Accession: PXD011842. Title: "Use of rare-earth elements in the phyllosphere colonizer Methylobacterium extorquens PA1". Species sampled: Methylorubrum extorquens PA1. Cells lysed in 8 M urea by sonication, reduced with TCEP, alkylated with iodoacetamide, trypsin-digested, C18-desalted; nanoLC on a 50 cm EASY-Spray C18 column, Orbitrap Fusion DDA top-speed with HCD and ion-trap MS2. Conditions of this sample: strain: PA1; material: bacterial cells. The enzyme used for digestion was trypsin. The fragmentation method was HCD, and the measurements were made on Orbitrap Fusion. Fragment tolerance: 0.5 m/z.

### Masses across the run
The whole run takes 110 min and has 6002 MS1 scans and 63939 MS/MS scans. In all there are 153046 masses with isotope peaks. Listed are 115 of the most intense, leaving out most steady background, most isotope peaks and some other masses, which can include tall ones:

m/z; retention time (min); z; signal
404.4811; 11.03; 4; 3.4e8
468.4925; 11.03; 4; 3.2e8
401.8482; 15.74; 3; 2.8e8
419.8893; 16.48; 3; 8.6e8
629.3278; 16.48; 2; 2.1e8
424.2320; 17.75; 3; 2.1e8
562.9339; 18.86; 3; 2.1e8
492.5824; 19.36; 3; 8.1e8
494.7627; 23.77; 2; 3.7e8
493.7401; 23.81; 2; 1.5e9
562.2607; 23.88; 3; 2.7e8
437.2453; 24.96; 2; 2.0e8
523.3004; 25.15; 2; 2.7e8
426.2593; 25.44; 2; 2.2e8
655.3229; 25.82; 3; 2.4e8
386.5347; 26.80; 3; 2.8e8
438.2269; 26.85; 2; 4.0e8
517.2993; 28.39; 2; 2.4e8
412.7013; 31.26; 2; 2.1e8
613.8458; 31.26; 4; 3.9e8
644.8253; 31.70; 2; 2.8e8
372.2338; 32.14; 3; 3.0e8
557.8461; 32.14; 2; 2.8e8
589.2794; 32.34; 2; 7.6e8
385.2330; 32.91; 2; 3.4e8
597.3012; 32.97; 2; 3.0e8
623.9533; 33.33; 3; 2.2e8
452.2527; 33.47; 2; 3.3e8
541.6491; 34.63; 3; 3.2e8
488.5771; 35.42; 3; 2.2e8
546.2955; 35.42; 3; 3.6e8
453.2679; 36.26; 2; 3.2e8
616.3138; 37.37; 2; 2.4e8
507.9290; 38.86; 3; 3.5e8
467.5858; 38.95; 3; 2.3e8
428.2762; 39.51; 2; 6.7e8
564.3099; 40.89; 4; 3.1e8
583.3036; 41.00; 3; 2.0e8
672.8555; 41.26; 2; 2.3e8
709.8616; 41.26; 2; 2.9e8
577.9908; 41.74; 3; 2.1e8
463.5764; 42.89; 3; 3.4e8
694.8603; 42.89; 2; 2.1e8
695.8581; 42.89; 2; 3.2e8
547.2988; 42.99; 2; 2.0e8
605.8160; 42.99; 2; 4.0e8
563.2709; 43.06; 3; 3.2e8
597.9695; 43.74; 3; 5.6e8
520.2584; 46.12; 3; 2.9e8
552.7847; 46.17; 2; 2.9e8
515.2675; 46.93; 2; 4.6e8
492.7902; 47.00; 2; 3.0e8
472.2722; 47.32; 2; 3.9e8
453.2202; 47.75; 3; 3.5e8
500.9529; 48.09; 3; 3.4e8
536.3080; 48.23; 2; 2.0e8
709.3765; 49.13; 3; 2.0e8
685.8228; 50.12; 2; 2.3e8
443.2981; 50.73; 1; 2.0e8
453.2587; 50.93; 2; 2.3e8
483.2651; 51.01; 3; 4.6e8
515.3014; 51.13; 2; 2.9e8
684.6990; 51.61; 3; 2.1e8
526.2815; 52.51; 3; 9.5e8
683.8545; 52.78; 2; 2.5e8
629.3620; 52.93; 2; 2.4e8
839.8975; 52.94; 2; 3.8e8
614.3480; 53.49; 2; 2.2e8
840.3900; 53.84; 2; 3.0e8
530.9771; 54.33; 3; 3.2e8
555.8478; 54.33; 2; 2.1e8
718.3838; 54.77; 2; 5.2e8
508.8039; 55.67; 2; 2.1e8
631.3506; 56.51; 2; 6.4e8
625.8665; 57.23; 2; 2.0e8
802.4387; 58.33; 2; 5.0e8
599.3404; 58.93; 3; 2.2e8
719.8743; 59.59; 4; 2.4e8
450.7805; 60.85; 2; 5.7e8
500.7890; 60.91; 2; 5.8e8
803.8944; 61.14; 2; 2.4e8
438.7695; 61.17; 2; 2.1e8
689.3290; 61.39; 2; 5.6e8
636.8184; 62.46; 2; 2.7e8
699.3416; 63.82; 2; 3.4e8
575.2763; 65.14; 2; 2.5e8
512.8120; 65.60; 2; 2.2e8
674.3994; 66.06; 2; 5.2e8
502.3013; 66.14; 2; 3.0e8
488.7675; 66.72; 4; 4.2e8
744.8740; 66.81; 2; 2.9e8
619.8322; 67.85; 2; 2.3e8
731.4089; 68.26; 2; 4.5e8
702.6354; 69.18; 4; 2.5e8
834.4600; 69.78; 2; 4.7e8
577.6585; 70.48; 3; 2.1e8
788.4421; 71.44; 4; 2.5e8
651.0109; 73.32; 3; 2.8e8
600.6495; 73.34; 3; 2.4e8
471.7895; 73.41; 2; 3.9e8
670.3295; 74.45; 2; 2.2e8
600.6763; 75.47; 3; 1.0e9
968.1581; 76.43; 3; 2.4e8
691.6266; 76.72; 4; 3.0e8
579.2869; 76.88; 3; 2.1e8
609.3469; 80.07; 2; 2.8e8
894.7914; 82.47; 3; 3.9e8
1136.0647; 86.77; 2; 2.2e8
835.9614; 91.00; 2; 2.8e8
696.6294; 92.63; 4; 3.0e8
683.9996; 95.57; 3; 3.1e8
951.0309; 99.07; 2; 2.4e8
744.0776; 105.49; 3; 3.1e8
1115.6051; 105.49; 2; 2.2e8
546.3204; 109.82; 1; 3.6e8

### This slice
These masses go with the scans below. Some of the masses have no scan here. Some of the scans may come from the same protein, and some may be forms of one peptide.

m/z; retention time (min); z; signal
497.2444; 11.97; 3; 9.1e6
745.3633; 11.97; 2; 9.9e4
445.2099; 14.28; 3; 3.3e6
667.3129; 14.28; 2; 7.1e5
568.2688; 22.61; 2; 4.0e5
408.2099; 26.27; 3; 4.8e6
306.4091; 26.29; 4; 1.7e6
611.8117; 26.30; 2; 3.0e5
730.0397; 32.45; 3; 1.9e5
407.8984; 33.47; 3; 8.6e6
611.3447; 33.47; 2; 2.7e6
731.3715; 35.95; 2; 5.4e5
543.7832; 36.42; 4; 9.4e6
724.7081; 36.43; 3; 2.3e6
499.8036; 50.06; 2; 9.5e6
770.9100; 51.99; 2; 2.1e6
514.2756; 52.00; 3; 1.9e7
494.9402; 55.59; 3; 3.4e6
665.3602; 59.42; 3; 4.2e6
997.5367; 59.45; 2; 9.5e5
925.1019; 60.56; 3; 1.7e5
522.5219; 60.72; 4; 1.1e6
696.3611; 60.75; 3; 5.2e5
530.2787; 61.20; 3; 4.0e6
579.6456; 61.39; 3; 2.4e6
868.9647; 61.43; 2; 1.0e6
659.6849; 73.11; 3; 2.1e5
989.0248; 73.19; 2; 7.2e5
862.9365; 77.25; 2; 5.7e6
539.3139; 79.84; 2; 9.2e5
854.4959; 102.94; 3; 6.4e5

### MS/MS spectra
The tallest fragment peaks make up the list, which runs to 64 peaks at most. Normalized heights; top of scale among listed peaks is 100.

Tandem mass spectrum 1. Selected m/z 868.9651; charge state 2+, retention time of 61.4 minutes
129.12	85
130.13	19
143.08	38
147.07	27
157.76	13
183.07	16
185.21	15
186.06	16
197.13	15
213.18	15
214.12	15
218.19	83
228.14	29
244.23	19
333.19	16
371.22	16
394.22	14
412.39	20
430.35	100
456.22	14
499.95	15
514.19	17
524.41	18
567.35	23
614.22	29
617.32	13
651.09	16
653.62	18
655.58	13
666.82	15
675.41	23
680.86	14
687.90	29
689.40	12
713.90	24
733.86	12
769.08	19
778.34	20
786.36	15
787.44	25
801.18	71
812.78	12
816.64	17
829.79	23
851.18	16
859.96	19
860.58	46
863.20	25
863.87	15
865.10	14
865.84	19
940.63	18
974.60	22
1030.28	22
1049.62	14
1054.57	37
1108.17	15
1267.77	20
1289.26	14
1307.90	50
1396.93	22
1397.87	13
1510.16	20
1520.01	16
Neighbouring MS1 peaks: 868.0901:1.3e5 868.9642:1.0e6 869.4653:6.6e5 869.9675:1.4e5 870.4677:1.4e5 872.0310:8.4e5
Possible peptides: {"KVLENVNLSFYPDAK": "99%"}
From: Energy-dependent translational throttle protein EttA (ettA, A0A1S1P0Y7, Methylorubrum extorquens)
Identified fragments:
147.07 → y1
218.19 → y2
333.19 → y3
430.35 → y4
940.63 → y8
1054.57 → y9
1267.77 → y11
1396.93 → y12
228.14 → b2
1307.90 → b11
1520.01 → b13
129.12 → y1-H2O
412.39 → y4-H2O
567.35 → b5-NH3
655.58 → a6
859.96 → p-H2O 2+
1397.87 → y12 isotope

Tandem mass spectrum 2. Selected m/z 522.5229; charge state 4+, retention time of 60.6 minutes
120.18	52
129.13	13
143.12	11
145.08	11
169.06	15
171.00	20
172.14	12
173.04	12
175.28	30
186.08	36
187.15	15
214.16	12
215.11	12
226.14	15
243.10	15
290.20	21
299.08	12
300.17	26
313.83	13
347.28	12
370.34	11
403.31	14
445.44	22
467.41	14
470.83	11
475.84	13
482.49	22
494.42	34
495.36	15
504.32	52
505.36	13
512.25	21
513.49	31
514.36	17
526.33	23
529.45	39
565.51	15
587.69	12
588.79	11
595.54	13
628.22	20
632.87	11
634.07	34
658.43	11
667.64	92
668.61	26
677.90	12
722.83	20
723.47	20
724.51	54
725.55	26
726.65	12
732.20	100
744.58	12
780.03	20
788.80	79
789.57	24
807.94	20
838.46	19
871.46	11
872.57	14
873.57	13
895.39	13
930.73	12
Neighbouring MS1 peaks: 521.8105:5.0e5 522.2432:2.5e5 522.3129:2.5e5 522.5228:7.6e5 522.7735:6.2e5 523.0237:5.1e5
Possible peptides: {"LGQNVIEFEHLNKAFGDR": "99%"}
From: Energy-dependent translational throttle protein EttA (ettA, A0A1S1P0Y7, Methylorubrum extorquens)
Identified fragments:
175.28 → y1
290.20 → y2
347.28 → y3
494.42 → y4
565.51 → y5
529.45 → y9 2+
667.64 → y11 2+
732.20 → y12 2+
788.80 → y13 2+
895.39 → y15 2+
171.00 → b2
299.08 → b3
512.25 → b5
143.12 → a2
120.18 → immonium F
495.36 → y4 isotope

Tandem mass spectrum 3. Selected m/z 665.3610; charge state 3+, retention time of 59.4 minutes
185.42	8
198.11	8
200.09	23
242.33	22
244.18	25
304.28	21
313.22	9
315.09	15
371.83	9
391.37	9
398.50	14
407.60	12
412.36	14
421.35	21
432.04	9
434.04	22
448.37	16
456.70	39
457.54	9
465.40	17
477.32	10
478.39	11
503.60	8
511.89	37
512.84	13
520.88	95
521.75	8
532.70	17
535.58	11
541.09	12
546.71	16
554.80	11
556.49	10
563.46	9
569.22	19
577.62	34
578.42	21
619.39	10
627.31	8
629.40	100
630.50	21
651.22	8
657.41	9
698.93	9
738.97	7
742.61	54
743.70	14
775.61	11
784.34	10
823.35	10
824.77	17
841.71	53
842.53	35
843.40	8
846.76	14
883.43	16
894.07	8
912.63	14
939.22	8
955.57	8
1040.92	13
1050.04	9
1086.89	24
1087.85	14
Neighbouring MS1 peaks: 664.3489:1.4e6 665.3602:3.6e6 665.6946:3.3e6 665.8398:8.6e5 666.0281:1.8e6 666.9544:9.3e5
Possible peptides: {"QNNKVDAAAQIVIPIDER": "99%"}
From: Energy-dependent translational throttle protein EttA (ettA, A0A1S1P0Y7, Methylorubrum extorquens)
Identified fragments:
304.28 → y2
629.40 → y5
742.61 → y6
841.71 → y7
912.63 → b9
456.70 → b9 2+
520.88 → b10 2+
627.31 → b12 2+
511.89 → b10-H2O 2+
421.35 → b8 2+ or y7 2+
577.62 → y10 2+ or b11 2+
630.50 → y5 isotope
743.70 → y6 isotope
842.53 → y7 isotope

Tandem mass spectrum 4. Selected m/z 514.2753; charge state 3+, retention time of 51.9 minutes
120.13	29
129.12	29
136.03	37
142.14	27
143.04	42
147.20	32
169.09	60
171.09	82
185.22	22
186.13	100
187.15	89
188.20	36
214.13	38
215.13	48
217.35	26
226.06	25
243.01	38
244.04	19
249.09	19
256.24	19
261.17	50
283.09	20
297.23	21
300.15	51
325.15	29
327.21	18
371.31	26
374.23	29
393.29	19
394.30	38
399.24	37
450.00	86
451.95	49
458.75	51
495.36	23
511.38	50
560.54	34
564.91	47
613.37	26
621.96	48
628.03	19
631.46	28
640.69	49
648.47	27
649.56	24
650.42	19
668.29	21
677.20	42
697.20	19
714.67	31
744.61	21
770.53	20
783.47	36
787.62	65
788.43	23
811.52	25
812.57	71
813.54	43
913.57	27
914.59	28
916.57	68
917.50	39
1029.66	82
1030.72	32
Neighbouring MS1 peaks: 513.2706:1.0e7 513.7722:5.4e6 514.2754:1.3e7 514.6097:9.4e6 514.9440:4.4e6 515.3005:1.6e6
Relative to scan 2, the neutral mass is about 546.26 Da lighter. The peaks in common include that scan's b2. Shifted by that mass, divided by the ion's charge: scan 2's y9 2+ to 256.24 (y4 2+ here), y11 2+ to 394.30 (y6 2+ here), y12 2+ to 458.75 (y7 2+ here), y15 2+ to 621.96 (y10 2+ here).
Possible peptides: {"LGQNVIEFEHLNK": "99%"}
From: Energy-dependent translational throttle protein EttA (ettA, A0A1S1P0Y7, Methylorubrum extorquens)
Identified fragments:
147.20 → y1
261.17 → y2
374.23 → y3
511.38 → y4
256.24 → y4 2+
787.62 → y6
394.30 → y6 2+
916.57 → y7
458.75 → y7 2+
1029.66 → y8
564.91 → y9 2+
621.96 → y10 2+
714.67 → y12 2+
171.09 → b2
129.12 → y1-H2O
770.53 → y6-NH3
495.36 → b5-NH3
640.69 → y5 or b11 2+
120.13 → immonium F
788.43 → y6 isotope
917.50 → y7 isotope

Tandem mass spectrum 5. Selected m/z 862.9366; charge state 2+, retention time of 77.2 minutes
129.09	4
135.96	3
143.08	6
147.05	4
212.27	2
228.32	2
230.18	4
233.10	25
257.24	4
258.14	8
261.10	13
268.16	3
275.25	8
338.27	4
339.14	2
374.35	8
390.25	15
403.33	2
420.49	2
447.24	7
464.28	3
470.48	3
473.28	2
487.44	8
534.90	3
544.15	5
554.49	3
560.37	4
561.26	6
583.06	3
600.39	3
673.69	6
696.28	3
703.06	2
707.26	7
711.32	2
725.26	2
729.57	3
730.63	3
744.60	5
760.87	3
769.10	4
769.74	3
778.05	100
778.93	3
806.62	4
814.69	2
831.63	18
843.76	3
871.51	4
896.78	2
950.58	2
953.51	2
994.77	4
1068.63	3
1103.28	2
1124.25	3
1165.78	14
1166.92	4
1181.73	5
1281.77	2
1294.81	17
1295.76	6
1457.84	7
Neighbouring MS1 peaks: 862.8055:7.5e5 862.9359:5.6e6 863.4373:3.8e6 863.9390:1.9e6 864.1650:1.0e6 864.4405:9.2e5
Possible peptides: {"GIPYEGNYSAWLVQK": "99%"}
From: Energy-dependent translational throttle protein EttA (ettA, A0A1S1P0Y7, Methylorubrum extorquens)
Identified fragments:
275.25 → y2
374.35 → y3
487.44 → y4
744.60 → y6
831.63 → y7
994.77 → y8
1165.78 → y10
1294.81 → y11
1457.84 → y12
729.57 → y12 2+
778.05 → y13 2+
268.16 → b3
560.37 → b5
257.24 → y2-H2O
470.48 → y4-NH3
403.33 → a4
1166.92 → y10 isotope
1295.76 → y11 isotope

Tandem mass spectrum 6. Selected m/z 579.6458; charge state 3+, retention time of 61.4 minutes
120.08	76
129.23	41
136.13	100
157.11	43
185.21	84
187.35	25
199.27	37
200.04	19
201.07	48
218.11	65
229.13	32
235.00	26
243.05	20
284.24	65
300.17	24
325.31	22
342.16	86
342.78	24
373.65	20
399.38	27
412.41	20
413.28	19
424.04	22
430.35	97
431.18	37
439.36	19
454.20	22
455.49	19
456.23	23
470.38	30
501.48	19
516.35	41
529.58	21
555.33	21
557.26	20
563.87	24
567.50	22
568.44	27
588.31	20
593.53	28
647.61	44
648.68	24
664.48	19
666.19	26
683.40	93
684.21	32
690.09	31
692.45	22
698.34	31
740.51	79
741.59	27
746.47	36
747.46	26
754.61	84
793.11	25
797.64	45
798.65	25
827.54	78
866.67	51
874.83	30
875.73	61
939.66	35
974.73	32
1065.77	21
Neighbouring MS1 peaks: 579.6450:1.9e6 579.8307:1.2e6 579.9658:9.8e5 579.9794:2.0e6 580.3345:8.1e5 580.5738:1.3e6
Possible peptides: {"KVLENVNLSFYPDAK": "99%"}
From: Energy-dependent translational throttle protein EttA (ettA, A0A1S1P0Y7, Methylorubrum extorquens)
Identified fragments:
218.11 → y2
430.35 → y4
593.53 → y5
740.51 → y6
827.54 → y7
470.38 → b4
683.40 → b6
797.64 → b7
399.38 → b7 2+
456.23 → b8 2+
129.23 → y1-H2O
412.41 → y4-H2O
568.44 → y10-H2O 2+
567.50 → b5-NH3
120.08 → immonium F
136.13 → immonium Y
431.18 → y4 isotope
684.21 → b6 isotope
741.59 → y6 isotope
798.65 → b7 isotope

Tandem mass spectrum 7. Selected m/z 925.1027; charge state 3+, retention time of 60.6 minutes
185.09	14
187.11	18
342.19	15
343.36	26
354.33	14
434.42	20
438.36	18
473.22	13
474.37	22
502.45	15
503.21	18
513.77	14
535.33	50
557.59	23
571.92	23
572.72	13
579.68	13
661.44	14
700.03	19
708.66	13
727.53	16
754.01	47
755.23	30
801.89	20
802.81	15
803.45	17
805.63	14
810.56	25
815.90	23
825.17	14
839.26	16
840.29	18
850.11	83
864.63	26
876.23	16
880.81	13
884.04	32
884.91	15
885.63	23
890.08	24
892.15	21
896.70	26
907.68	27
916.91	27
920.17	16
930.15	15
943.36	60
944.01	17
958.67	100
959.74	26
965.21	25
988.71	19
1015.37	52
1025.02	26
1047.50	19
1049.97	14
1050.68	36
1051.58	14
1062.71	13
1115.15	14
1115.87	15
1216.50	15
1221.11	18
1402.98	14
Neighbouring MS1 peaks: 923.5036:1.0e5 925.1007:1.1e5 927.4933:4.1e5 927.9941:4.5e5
Possible peptides: {"VDQAMEALGC[Carbamidomethyl]PSDEQPVATLSGGERR": "90%"}
From: Energy-dependent translational throttle protein EttA (ettA, A0A1S1P0Y7, Methylorubrum extorquens)
Identified fragments:
661.44 → y6
438.36 → y8 2+
571.92 → y11 2+
801.89 → y15 2+
850.11 → y16 2+
930.15 → y17 2+
958.67 → y18 2+
1015.37 → y19 2+
1050.68 → y20 2+
1115.15 → y21 2+
1216.50 → y23 2+
187.11 → a2
1047.50 → a10

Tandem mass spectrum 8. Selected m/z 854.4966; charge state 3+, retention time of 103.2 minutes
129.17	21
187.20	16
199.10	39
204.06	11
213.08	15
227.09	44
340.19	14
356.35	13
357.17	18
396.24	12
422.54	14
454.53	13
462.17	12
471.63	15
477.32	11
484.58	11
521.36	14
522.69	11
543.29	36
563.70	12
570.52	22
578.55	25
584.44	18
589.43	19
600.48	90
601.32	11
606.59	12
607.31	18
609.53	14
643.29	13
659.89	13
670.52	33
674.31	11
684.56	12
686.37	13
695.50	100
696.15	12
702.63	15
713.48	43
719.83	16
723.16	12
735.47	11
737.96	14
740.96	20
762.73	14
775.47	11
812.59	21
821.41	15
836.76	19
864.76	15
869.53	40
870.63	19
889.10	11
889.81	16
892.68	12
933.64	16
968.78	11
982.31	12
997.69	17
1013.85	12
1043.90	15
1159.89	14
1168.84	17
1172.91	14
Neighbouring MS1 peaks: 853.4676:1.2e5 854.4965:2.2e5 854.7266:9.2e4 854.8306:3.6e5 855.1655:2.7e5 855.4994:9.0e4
Possible peptides: {"LLIEDLSFKLPPGGIVGVIGPNGAGK": "99%"}
From: Energy-dependent translational throttle protein EttA (ettA, A0A1S1P0Y7, Methylorubrum extorquens)
Identified fragments:
204.06 → y2
543.29 → y6
600.48 → y7
713.48 → y8
812.59 → y9
869.53 → y10
968.78 → y11
889.81 → y19 2+
227.09 → b2
340.19 → b3
584.44 → b5
1172.91 → b10
740.96 → b14 2+
187.20 → y2-NH3
199.10 → a2
695.50 → y16 2+ or y8-H2O
601.32 → y7 isotope
870.63 → y10 isotope

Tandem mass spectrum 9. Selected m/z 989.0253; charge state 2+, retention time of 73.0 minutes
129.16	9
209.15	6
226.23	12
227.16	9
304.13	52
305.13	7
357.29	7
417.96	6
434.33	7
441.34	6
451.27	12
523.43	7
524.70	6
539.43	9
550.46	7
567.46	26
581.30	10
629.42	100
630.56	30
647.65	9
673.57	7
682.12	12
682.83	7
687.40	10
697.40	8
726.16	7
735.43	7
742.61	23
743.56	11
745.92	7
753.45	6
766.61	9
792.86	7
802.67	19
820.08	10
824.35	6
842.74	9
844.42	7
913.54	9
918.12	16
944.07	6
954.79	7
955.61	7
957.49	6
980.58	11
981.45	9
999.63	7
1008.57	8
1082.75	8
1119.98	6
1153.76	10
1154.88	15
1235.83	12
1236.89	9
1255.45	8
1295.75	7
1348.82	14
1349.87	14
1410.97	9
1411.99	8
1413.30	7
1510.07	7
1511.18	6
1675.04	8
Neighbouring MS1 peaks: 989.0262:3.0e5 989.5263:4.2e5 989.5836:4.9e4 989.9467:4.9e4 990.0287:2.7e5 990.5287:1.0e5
Against scan 3, the neutral mass is about 17.03 Da lighter. Shared peaks include that scan's y2, y5 and y6.
Possible peptides: {"[Gln->pyro-Glu]-QNNKVDAAAQIVIPIDER": "99%"}
From: Energy-dependent translational throttle protein EttA (ettA, A0A1S1P0Y7, Methylorubrum extorquens)
Identified fragments:
304.13 → y2
629.42 → y5
742.61 → y6
954.79 → y8
1082.75 → y9
1153.76 → y10
1295.75 → y12
1410.97 → y13
1510.07 → y14
226.23 → b2
567.46 → b5
682.12 → b6
753.45 → b7
824.35 → b8
1235.83 → b12
1348.82 → b13
209.15 → b2-NH3
451.27 → b4-NH3
550.46 → b5-NH3
735.43 → b7-H2O
539.43 → a5
630.56 → y5 isotope
743.56 → y6 isotope
1236.89 → b12 isotope
1349.87 → b13 isotope
1411.99 → y13 isotope
1511.18 → y14 isotope

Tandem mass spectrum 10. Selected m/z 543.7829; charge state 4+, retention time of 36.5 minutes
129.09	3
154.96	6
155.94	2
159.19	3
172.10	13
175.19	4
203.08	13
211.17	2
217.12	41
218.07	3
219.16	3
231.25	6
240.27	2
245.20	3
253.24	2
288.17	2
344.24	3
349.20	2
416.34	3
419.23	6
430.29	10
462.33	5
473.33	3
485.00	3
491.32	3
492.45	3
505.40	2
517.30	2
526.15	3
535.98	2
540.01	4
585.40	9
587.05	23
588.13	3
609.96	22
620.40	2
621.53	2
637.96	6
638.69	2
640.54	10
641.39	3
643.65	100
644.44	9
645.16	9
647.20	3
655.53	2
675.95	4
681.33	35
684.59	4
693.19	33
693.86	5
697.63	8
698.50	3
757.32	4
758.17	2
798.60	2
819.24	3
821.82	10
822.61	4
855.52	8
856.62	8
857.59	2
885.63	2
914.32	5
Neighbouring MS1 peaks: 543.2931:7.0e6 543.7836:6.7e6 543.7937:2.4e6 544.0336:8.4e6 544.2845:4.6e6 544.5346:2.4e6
Possible peptides: {"MITGQEKPDGGRIEVGETVR": "90%"}
From: Energy-dependent translational throttle protein EttA (ettA, A0A1S1P0Y7, Methylorubrum extorquens)
Identified fragments:
175.19 → y1
587.05 → y11 2+
430.29 → y12 3+
693.19 → y13 2+
821.82 → y15 2+
609.96 → y17 3+
643.65 → y18 3+
681.33 → y19 3+
245.20 → b2
217.12 → a2

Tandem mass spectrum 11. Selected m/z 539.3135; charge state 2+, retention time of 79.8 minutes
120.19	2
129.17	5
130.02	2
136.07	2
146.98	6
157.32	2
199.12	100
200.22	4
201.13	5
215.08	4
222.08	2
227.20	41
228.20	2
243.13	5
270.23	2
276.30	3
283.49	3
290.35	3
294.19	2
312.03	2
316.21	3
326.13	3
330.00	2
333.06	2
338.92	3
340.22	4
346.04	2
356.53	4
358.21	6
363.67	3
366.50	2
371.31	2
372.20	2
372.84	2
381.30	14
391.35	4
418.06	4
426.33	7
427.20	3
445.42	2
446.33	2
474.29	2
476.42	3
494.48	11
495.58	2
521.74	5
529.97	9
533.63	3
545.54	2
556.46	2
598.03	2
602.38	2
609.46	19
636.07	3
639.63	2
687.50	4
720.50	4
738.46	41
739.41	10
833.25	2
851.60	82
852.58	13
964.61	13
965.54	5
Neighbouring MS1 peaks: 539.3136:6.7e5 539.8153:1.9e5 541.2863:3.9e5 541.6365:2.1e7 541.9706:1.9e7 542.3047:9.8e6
Possible peptides: {"LLIEDLSFK": "99%"}
From: Energy-dependent translational throttle protein EttA (ettA, A0A1S1P0Y7, Methylorubrum extorquens)
Identified fragments:
294.19 → y2
381.30 → y3
494.48 → y4
609.46 → y5
738.46 → y6
851.60 → y7
964.61 → y8
227.20 → b2
340.22 → b3
129.17 → y1-H2O
276.30 → y2-H2O
476.42 → y4-H2O
720.50 → y6-H2O
199.12 → a2
529.97 → p-H2O 2+
120.19 → immonium F
495.58 → y4 isotope
739.41 → y6 isotope
852.58 → y7 isotope
965.54 → y8 isotope

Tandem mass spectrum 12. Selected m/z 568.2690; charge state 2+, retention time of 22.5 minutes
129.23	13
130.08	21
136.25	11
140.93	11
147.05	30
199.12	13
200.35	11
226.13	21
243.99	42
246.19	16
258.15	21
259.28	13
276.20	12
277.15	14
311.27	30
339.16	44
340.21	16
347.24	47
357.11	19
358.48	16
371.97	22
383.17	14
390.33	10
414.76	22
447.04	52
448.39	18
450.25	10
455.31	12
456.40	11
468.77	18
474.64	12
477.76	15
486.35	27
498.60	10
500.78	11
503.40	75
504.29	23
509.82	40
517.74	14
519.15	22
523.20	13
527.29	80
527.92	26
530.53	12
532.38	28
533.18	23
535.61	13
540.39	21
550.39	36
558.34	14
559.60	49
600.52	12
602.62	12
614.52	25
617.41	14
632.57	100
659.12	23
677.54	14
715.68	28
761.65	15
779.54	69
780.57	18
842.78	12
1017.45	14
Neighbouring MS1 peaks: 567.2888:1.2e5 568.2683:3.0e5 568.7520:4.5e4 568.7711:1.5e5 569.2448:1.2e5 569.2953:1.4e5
Possible peptides: {"ENIM[Oxidation]EGVAEK": "99%"}
From: Energy-dependent translational throttle protein EttA (ettA, A0A1S1P0Y7, Methylorubrum extorquens)
Identified fragments:
147.05 → y1
276.20 → y2
347.24 → y3
503.40 → y5
632.57 → y6
779.54 → y7
390.33 → y7 2+
447.04 → y8 2+
243.99 → b2
357.11 → b3
129.23 → y1-H2O
258.15 → y2-H2O
226.13 → b2-H2O
339.16 → b3-H2O
486.35 → b4-H2O or y5-NH3
559.60 → p-H2O 2+
780.57 → y7 isotope

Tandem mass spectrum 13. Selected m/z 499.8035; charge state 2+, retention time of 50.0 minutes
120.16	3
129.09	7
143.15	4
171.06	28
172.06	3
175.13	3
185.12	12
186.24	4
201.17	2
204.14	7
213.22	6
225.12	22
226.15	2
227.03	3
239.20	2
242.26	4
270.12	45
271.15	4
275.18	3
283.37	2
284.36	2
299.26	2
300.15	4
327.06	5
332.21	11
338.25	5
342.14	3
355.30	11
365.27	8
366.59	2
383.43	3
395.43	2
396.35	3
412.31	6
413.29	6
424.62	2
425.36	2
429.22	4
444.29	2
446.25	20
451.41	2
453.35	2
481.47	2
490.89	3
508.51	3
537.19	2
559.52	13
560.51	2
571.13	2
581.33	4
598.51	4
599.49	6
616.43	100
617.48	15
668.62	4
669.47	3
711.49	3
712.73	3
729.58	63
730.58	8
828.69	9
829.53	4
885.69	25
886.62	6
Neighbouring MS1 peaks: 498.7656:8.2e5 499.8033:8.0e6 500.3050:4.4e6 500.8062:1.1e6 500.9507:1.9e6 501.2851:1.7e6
Possible peptides: {"IGVLGINGAGK": "99%"}
From: Energy-dependent translational throttle protein EttA (ettA, A0A1S1P0Y7, Methylorubrum extorquens)
Identified fragments:
204.14 → y2
275.18 → y3
332.21 → y4
446.25 → y5
559.52 → y6
616.43 → y7
729.58 → y8
828.69 → y9
885.69 → y10
171.06 → b2
270.12 → b3
383.43 → b4
429.22 → y5-NH3
143.15 → a2
242.26 → a3
355.30 → a4
365.27 → b4-H2O or y8 2+
560.51 → y6 isotope
617.48 → y7 isotope
730.58 → y8 isotope
829.53 → y9 isotope
886.62 → y10 isotope

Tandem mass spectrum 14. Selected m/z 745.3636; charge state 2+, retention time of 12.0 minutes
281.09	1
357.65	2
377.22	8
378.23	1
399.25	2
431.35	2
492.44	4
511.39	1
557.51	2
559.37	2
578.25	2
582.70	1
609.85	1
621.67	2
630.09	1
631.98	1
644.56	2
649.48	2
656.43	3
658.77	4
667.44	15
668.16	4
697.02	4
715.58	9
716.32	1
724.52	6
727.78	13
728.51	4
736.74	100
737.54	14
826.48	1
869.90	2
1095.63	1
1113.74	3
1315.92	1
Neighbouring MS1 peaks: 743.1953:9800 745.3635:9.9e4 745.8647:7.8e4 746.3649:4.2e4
Possible peptides: {"RLEQEGREDMAR": "99%"}
From: Energy-dependent translational throttle protein EttA (ettA, A0A1S1P0Y7, Methylorubrum extorquens)
Identified fragments:
377.22 → y3
492.44 → y4
667.44 → y11 2+
656.43 → b5
357.65 → b6 2+
1113.74 → b9
557.51 → b9 2+
736.74 → p-H2O 2+
378.23 → y3 isotope

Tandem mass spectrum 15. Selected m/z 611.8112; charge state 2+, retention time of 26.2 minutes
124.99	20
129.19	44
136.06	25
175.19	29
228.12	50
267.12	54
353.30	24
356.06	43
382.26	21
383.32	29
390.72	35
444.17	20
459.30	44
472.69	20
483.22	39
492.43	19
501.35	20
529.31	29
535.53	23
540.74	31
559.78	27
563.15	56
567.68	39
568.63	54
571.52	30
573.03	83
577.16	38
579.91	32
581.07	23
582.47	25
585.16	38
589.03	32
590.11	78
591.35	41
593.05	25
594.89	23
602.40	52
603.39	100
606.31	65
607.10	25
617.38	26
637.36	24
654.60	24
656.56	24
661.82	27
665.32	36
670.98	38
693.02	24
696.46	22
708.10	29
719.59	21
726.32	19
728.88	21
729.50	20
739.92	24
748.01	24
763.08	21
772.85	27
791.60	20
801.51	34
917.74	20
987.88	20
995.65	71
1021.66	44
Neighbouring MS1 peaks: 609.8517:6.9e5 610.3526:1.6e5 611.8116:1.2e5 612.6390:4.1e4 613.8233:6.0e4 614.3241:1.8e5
Possible peptides: {"AREFIYHMR": "95%"}
From: Energy-dependent translational throttle protein EttA (ettA, A0A1S1P0Y7, Methylorubrum extorquens)
Identified fragments:
175.19 → y1
606.31 → y4
719.59 → y5
995.65 → y7
228.12 → b2
617.38 → b5
459.30 → b7 2+
136.06 → immonium Y

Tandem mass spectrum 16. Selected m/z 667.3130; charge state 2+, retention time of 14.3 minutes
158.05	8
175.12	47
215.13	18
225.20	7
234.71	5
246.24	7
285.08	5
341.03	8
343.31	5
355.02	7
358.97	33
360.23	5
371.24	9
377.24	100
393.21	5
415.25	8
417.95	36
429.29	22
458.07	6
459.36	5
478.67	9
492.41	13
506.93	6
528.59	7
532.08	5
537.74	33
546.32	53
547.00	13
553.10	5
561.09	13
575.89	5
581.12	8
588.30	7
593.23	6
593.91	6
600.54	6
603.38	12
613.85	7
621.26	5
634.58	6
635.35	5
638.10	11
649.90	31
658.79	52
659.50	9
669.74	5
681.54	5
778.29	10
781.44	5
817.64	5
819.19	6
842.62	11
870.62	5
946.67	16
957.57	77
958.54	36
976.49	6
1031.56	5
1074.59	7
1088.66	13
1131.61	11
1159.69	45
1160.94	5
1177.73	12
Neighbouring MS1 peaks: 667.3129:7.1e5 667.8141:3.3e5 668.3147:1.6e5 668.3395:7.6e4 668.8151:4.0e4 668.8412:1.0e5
Against scan 14, this peptide measures about 156.10 Da lighter. The peaks in common include scan 14's y3 and y4. Shifted by that mass: that scan's b9 to 957.57 (b8 here).
Possible peptides: {"LEQEGREDMAR": "99%"}
From: Energy-dependent translational throttle protein EttA (ettA, A0A1S1P0Y7, Methylorubrum extorquens)
Identified fragments:
175.12 → y1
246.24 → y2
377.24 → y3
492.41 → y4
417.95 → y7 2+
546.32 → y9 2+
371.24 → b3
842.62 → b7
957.57 → b8
1088.66 → b9
1159.69 → b10
360.23 → y3-NH3
603.38 → y5-H2O
817.64 → y7-NH3
946.67 → y8-NH3
1074.59 → y9-NH3
225.20 → b2-H2O
215.13 → a2
343.31 → a3
1131.61 → a10
658.79 → p-H2O 2+
958.54 → b8 isotope

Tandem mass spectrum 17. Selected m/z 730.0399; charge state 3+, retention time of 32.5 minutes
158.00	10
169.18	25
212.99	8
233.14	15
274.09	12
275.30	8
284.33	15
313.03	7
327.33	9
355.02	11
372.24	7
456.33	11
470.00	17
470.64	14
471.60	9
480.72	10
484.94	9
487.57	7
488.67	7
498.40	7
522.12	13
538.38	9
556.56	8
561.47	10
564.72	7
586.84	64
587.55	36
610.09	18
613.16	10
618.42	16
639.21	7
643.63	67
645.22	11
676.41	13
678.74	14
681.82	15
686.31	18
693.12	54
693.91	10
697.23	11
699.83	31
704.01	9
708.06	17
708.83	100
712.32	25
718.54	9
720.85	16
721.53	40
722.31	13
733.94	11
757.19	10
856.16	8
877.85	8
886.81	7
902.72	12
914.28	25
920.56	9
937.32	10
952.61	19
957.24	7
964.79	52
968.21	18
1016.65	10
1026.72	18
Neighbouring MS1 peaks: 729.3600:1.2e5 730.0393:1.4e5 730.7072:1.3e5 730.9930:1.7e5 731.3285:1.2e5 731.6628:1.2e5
Possible peptides: {"M[Oxidation]ITGQEKPDGGRIEVGETVR": "90%"}
From: Energy-dependent translational throttle protein EttA (ettA, A0A1S1P0Y7, Methylorubrum extorquens)
Identified fragments:
274.09 → y2
561.47 → y5
586.84 → y11 2+
693.12 → y13 2+
757.19 → y14 2+
914.28 → y17 2+
964.79 → y18 2+
676.41 → b6
1016.65 → b9
639.21 → b18 3+
158.00 → y1-NH3
233.14 → a2
643.63 → y18 3+ or b12 2+

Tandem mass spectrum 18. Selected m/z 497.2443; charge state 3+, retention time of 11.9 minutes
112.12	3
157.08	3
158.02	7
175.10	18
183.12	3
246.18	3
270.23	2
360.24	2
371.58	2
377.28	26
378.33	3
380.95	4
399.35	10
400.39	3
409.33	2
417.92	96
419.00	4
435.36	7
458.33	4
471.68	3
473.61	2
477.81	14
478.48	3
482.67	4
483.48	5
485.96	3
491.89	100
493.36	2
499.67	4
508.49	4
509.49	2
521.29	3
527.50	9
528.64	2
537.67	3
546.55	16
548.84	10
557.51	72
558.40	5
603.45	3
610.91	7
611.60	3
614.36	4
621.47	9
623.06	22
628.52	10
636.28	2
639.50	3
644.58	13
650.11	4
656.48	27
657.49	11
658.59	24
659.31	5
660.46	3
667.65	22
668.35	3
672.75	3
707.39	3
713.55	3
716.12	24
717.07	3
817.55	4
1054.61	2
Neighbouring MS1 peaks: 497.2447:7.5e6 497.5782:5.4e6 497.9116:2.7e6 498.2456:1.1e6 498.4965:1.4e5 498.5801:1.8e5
The same neutral mass as scan 14, at another charge and at about the same time. The peaks in common include that scan's b5, b9 2+, y3 and y11 2+.
Possible peptides: {"RLEQEGREDMAR": "99%"}
From: Energy-dependent translational throttle protein EttA (ettA, A0A1S1P0Y7, Methylorubrum extorquens)
Identified fragments:
175.10 → y1
246.18 → y2
377.28 → y3
621.47 → y5
417.92 → y7 2+
546.55 → y9 2+
610.91 → y10 2+
667.65 → y11 2+
270.23 → b2
399.35 → b3
527.50 → b4
656.48 → b5
713.55 → b6
435.36 → b7 2+
557.51 → b9 2+
623.06 → b10 2+
360.24 → y3-NH3
603.45 → y5-H2O
639.50 → b5-NH3
628.52 → a5
658.59 → b11 2+ or y11-H2O 2+
378.33 → y3 isotope
400.39 → b3 isotope
528.64 → b4 isotope
657.49 → b5 isotope

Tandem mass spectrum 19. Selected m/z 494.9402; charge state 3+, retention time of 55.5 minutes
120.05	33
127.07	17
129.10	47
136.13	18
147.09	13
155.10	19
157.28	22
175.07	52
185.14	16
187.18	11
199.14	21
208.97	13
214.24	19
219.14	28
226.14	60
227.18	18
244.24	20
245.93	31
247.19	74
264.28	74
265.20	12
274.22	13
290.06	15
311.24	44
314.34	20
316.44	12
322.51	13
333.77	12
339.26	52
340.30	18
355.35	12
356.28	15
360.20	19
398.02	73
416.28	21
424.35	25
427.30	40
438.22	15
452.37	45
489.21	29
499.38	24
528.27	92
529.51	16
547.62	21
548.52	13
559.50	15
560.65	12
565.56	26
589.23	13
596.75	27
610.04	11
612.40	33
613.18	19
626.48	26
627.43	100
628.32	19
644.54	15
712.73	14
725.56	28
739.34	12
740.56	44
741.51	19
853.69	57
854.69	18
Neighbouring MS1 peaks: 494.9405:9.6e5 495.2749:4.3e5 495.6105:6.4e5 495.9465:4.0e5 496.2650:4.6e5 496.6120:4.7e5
Possible peptides: {"QYPGAILIVTHDR": "99%"}
From: Energy-dependent translational throttle protein EttA (ettA, A0A1S1P0Y7, Methylorubrum extorquens)
Identified fragments:
175.07 → y1
290.06 → y2
427.30 → y3
528.27 → y4
627.43 → y5
740.56 → y6
853.69 → y7
596.75 → y11 2+
398.02 → y11 3+
452.37 → y12 3+
157.28 → y1-H2O
274.22 → b2-H2O
499.38 → b5-H2O
264.28 → a2
136.13 → immonium Y
628.32 → y5 isotope
741.51 → y6 isotope
854.69 → y7 isotope

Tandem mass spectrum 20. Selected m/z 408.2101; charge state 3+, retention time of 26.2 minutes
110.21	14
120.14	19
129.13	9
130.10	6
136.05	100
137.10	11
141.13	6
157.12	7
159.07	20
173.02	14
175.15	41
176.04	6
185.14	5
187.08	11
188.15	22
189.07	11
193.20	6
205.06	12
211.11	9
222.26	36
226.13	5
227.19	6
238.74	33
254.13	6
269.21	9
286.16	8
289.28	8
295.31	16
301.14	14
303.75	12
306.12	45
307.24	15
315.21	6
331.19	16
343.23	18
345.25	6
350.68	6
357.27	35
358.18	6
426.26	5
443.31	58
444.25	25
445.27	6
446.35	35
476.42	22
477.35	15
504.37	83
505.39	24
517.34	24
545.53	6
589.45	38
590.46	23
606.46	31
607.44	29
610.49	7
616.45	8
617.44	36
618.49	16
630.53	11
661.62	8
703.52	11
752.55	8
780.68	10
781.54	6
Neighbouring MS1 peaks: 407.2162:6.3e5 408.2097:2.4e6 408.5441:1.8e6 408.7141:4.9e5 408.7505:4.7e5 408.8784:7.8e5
Same neutral mass as scan 15, at another charge and at about the same time. Shared peaks include scan 15's b5, y1 and y4.
Possible peptides: {"AREFIYHMR": "99%"}
From: Energy-dependent translational throttle protein EttA (ettA, A0A1S1P0Y7, Methylorubrum extorquens)
Identified fragments:
175.15 → y1
306.12 → y2
443.31 → y3
222.26 → y3 2+
606.46 → y4
303.75 → y4 2+
357.27 → b3
504.37 → b4
617.44 → b5
157.12 → y1-H2O
426.26 → y3-NH3
110.21 → immonium H
120.14 → immonium F
136.05 → immonium Y
358.18 → b3 isotope
505.39 → b4 isotope
618.49 → b5 isotope

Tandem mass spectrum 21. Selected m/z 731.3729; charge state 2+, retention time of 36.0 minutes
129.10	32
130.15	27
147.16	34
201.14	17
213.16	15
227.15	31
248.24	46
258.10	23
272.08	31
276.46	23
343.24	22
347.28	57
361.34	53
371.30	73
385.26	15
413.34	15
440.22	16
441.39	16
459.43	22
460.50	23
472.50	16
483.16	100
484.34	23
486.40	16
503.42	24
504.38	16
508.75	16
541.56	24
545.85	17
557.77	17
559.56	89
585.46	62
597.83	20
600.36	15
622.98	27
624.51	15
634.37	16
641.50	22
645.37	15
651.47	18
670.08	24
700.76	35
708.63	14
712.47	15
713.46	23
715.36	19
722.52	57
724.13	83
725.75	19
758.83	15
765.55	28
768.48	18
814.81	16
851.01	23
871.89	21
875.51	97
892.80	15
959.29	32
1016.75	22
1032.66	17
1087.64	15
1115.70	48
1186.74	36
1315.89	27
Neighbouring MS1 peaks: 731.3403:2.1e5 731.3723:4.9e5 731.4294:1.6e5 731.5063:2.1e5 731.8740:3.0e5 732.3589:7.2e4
Against scan 12, this peptide measures about 326.21 Da heavier. The peaks in common include that scan's y1, y3 and y5.
Possible peptides: {"SVRENIMEGVAEK": "98%"}
From: Energy-dependent translational throttle protein EttA (ettA, A0A1S1P0Y7, Methylorubrum extorquens)
Identified fragments:
147.16 → y1
347.28 → y3
503.42 → y5
343.24 → b3
472.50 → b4
1115.70 → b10
1186.74 → b11
1315.89 → b12
486.40 → y5-NH3
1087.64 → a10
722.52 → p-H2O 2+

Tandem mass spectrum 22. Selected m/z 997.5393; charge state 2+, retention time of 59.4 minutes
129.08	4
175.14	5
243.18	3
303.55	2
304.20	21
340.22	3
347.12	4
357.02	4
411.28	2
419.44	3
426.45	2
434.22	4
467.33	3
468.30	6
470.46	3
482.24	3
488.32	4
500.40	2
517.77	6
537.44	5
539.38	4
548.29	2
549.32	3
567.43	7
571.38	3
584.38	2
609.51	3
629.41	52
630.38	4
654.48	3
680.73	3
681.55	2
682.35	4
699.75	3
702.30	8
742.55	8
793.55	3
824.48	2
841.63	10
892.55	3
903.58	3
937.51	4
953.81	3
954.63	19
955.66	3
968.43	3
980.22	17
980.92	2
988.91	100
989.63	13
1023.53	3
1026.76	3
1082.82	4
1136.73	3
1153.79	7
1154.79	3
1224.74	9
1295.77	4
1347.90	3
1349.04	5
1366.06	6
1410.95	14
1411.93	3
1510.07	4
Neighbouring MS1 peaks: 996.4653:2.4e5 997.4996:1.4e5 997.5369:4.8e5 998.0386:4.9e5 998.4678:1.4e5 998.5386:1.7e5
Compared with scan 9, this peptide measures about 17.03 Da heavier. The peaks in common include that scan's y2, y5, y8, y9, y12, y13 and y14. Shifted by that mass: scan 9's b2 to 243.18, b5 to 584.38, b13 to 1366.06.
Possible peptides: {"QNNKVDAAAQIVIPIDER": "99%"}
From: Energy-dependent translational throttle protein EttA (ettA, A0A1S1P0Y7, Methylorubrum extorquens)
Identified fragments:
175.14 → y1
304.20 → y2
419.44 → y3
629.41 → y5
954.63 → y8
1082.82 → y9
1224.74 → y11
1295.77 → y12
1410.95 → y13
1510.07 → y14
243.18 → b2
584.38 → b5
1366.06 → b13
340.22 → b3-NH3
467.33 → b4-H2O
468.30 → b4-NH3
567.43 → b5-NH3
682.35 → b6-NH3
824.48 → b8-NH3
1023.53 → b10-NH3
1347.90 → b13-H2O
841.63 → y7 or b8
988.91 → p-H2O 2+
630.38 → y5 isotope
955.66 → y8 isotope
1411.93 → y13 isotope

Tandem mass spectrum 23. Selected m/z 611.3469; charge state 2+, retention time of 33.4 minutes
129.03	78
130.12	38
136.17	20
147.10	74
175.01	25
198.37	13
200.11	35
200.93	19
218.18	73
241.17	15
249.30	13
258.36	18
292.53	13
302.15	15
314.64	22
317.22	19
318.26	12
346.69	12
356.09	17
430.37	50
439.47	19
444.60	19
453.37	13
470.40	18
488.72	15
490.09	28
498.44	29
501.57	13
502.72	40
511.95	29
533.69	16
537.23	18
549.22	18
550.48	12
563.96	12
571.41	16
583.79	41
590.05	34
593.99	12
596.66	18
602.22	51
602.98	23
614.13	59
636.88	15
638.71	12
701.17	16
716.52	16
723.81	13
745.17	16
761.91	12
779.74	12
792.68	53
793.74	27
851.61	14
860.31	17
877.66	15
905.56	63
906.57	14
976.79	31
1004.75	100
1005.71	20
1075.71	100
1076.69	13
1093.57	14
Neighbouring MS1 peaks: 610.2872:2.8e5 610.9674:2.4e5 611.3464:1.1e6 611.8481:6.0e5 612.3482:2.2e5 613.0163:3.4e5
Possible peptides: {"ITRYEELVAK": "99%"}
From: Energy-dependent translational throttle protein EttA (ettA, A0A1S1P0Y7, Methylorubrum extorquens)
Identified fragments:
147.10 → y1
218.18 → y2
317.22 → y3
430.37 → y4
851.61 → y7
905.56 → b7
1004.75 → b8
1075.71 → b9
602.22 → p-H2O 2+
136.17 → immonium Y
906.57 → b7 isotope
1005.71 → b8 isotope
1076.69 → b9 isotope

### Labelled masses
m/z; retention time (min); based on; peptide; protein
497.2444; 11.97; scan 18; RLEQEGREDMAR; ettA
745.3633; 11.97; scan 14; RLEQEGREDMAR; ettA
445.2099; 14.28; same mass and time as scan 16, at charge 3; LEQEGREDMAR; ettA
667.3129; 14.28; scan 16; LEQEGREDMAR; ettA
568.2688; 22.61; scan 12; ENIM[Oxidation]EGVAEK; ettA
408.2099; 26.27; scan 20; AREFIYHMR; ettA
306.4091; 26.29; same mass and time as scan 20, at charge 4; AREFIYHMR; ettA
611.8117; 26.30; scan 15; AREFIYHMR; ettA
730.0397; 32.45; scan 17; M[Oxidation]ITGQEKPDGGRIEVGETVR; ettA
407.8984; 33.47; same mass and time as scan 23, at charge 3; ITRYEELVAK; ettA
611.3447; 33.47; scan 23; ITRYEELVAK; ettA
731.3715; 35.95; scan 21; SVRENIMEGVAEK; ettA
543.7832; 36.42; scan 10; MITGQEKPDGGRIEVGETVR; ettA
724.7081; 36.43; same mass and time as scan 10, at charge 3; MITGQEKPDGGRIEVGETVR; ettA
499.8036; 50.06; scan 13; IGVLGINGAGK; ettA
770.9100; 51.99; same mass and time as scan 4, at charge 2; LGQNVIEFEHLNK; ettA
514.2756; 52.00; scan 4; LGQNVIEFEHLNK; ettA
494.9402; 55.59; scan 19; QYPGAILIVTHDR; ettA
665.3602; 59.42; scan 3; QNNKVDAAAQIVIPIDER; ettA
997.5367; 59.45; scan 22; QNNKVDAAAQIVIPIDER; ettA
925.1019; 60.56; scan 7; VDQAMEALGC[Carbamidomethyl]PSDEQPVATLSGGERR; ettA
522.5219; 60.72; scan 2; LGQNVIEFEHLNKAFGDR; ettA
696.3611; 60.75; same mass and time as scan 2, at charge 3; LGQNVIEFEHLNKAFGDR; ettA
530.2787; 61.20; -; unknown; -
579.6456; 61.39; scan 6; KVLENVNLSFYPDAK; ettA
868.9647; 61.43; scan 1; KVLENVNLSFYPDAK; ettA
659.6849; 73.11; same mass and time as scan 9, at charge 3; [Gln->pyro-Glu]-QNNKVDAAAQIVIPIDER; ettA
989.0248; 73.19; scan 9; [Gln->pyro-Glu]-QNNKVDAAAQIVIPIDER; ettA
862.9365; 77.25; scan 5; GIPYEGNYSAWLVQK; ettA
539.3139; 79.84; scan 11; LLIEDLSFK; ettA
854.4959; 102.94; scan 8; LLIEDLSFKLPPGGIVGVIGPNGAGK; ettA

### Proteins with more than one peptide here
- Scans 1, 2, 3, 4, 5, 6, 7, 8, 9, 10, 11, 12, 13, 14, 15, 16, 17, 18, 19, 20, 21, 22 and 23: 17 peptides of Energy-dependent translational throttle protein EttA (ettA, A0A1S1P0Y7, Methylorubrum extorquens). These scans cover residues 2-10, 21-46, 86-98, 139-164, 202-214, 232-246, 249-260, 286-357 and 363-382 of its 550 residues.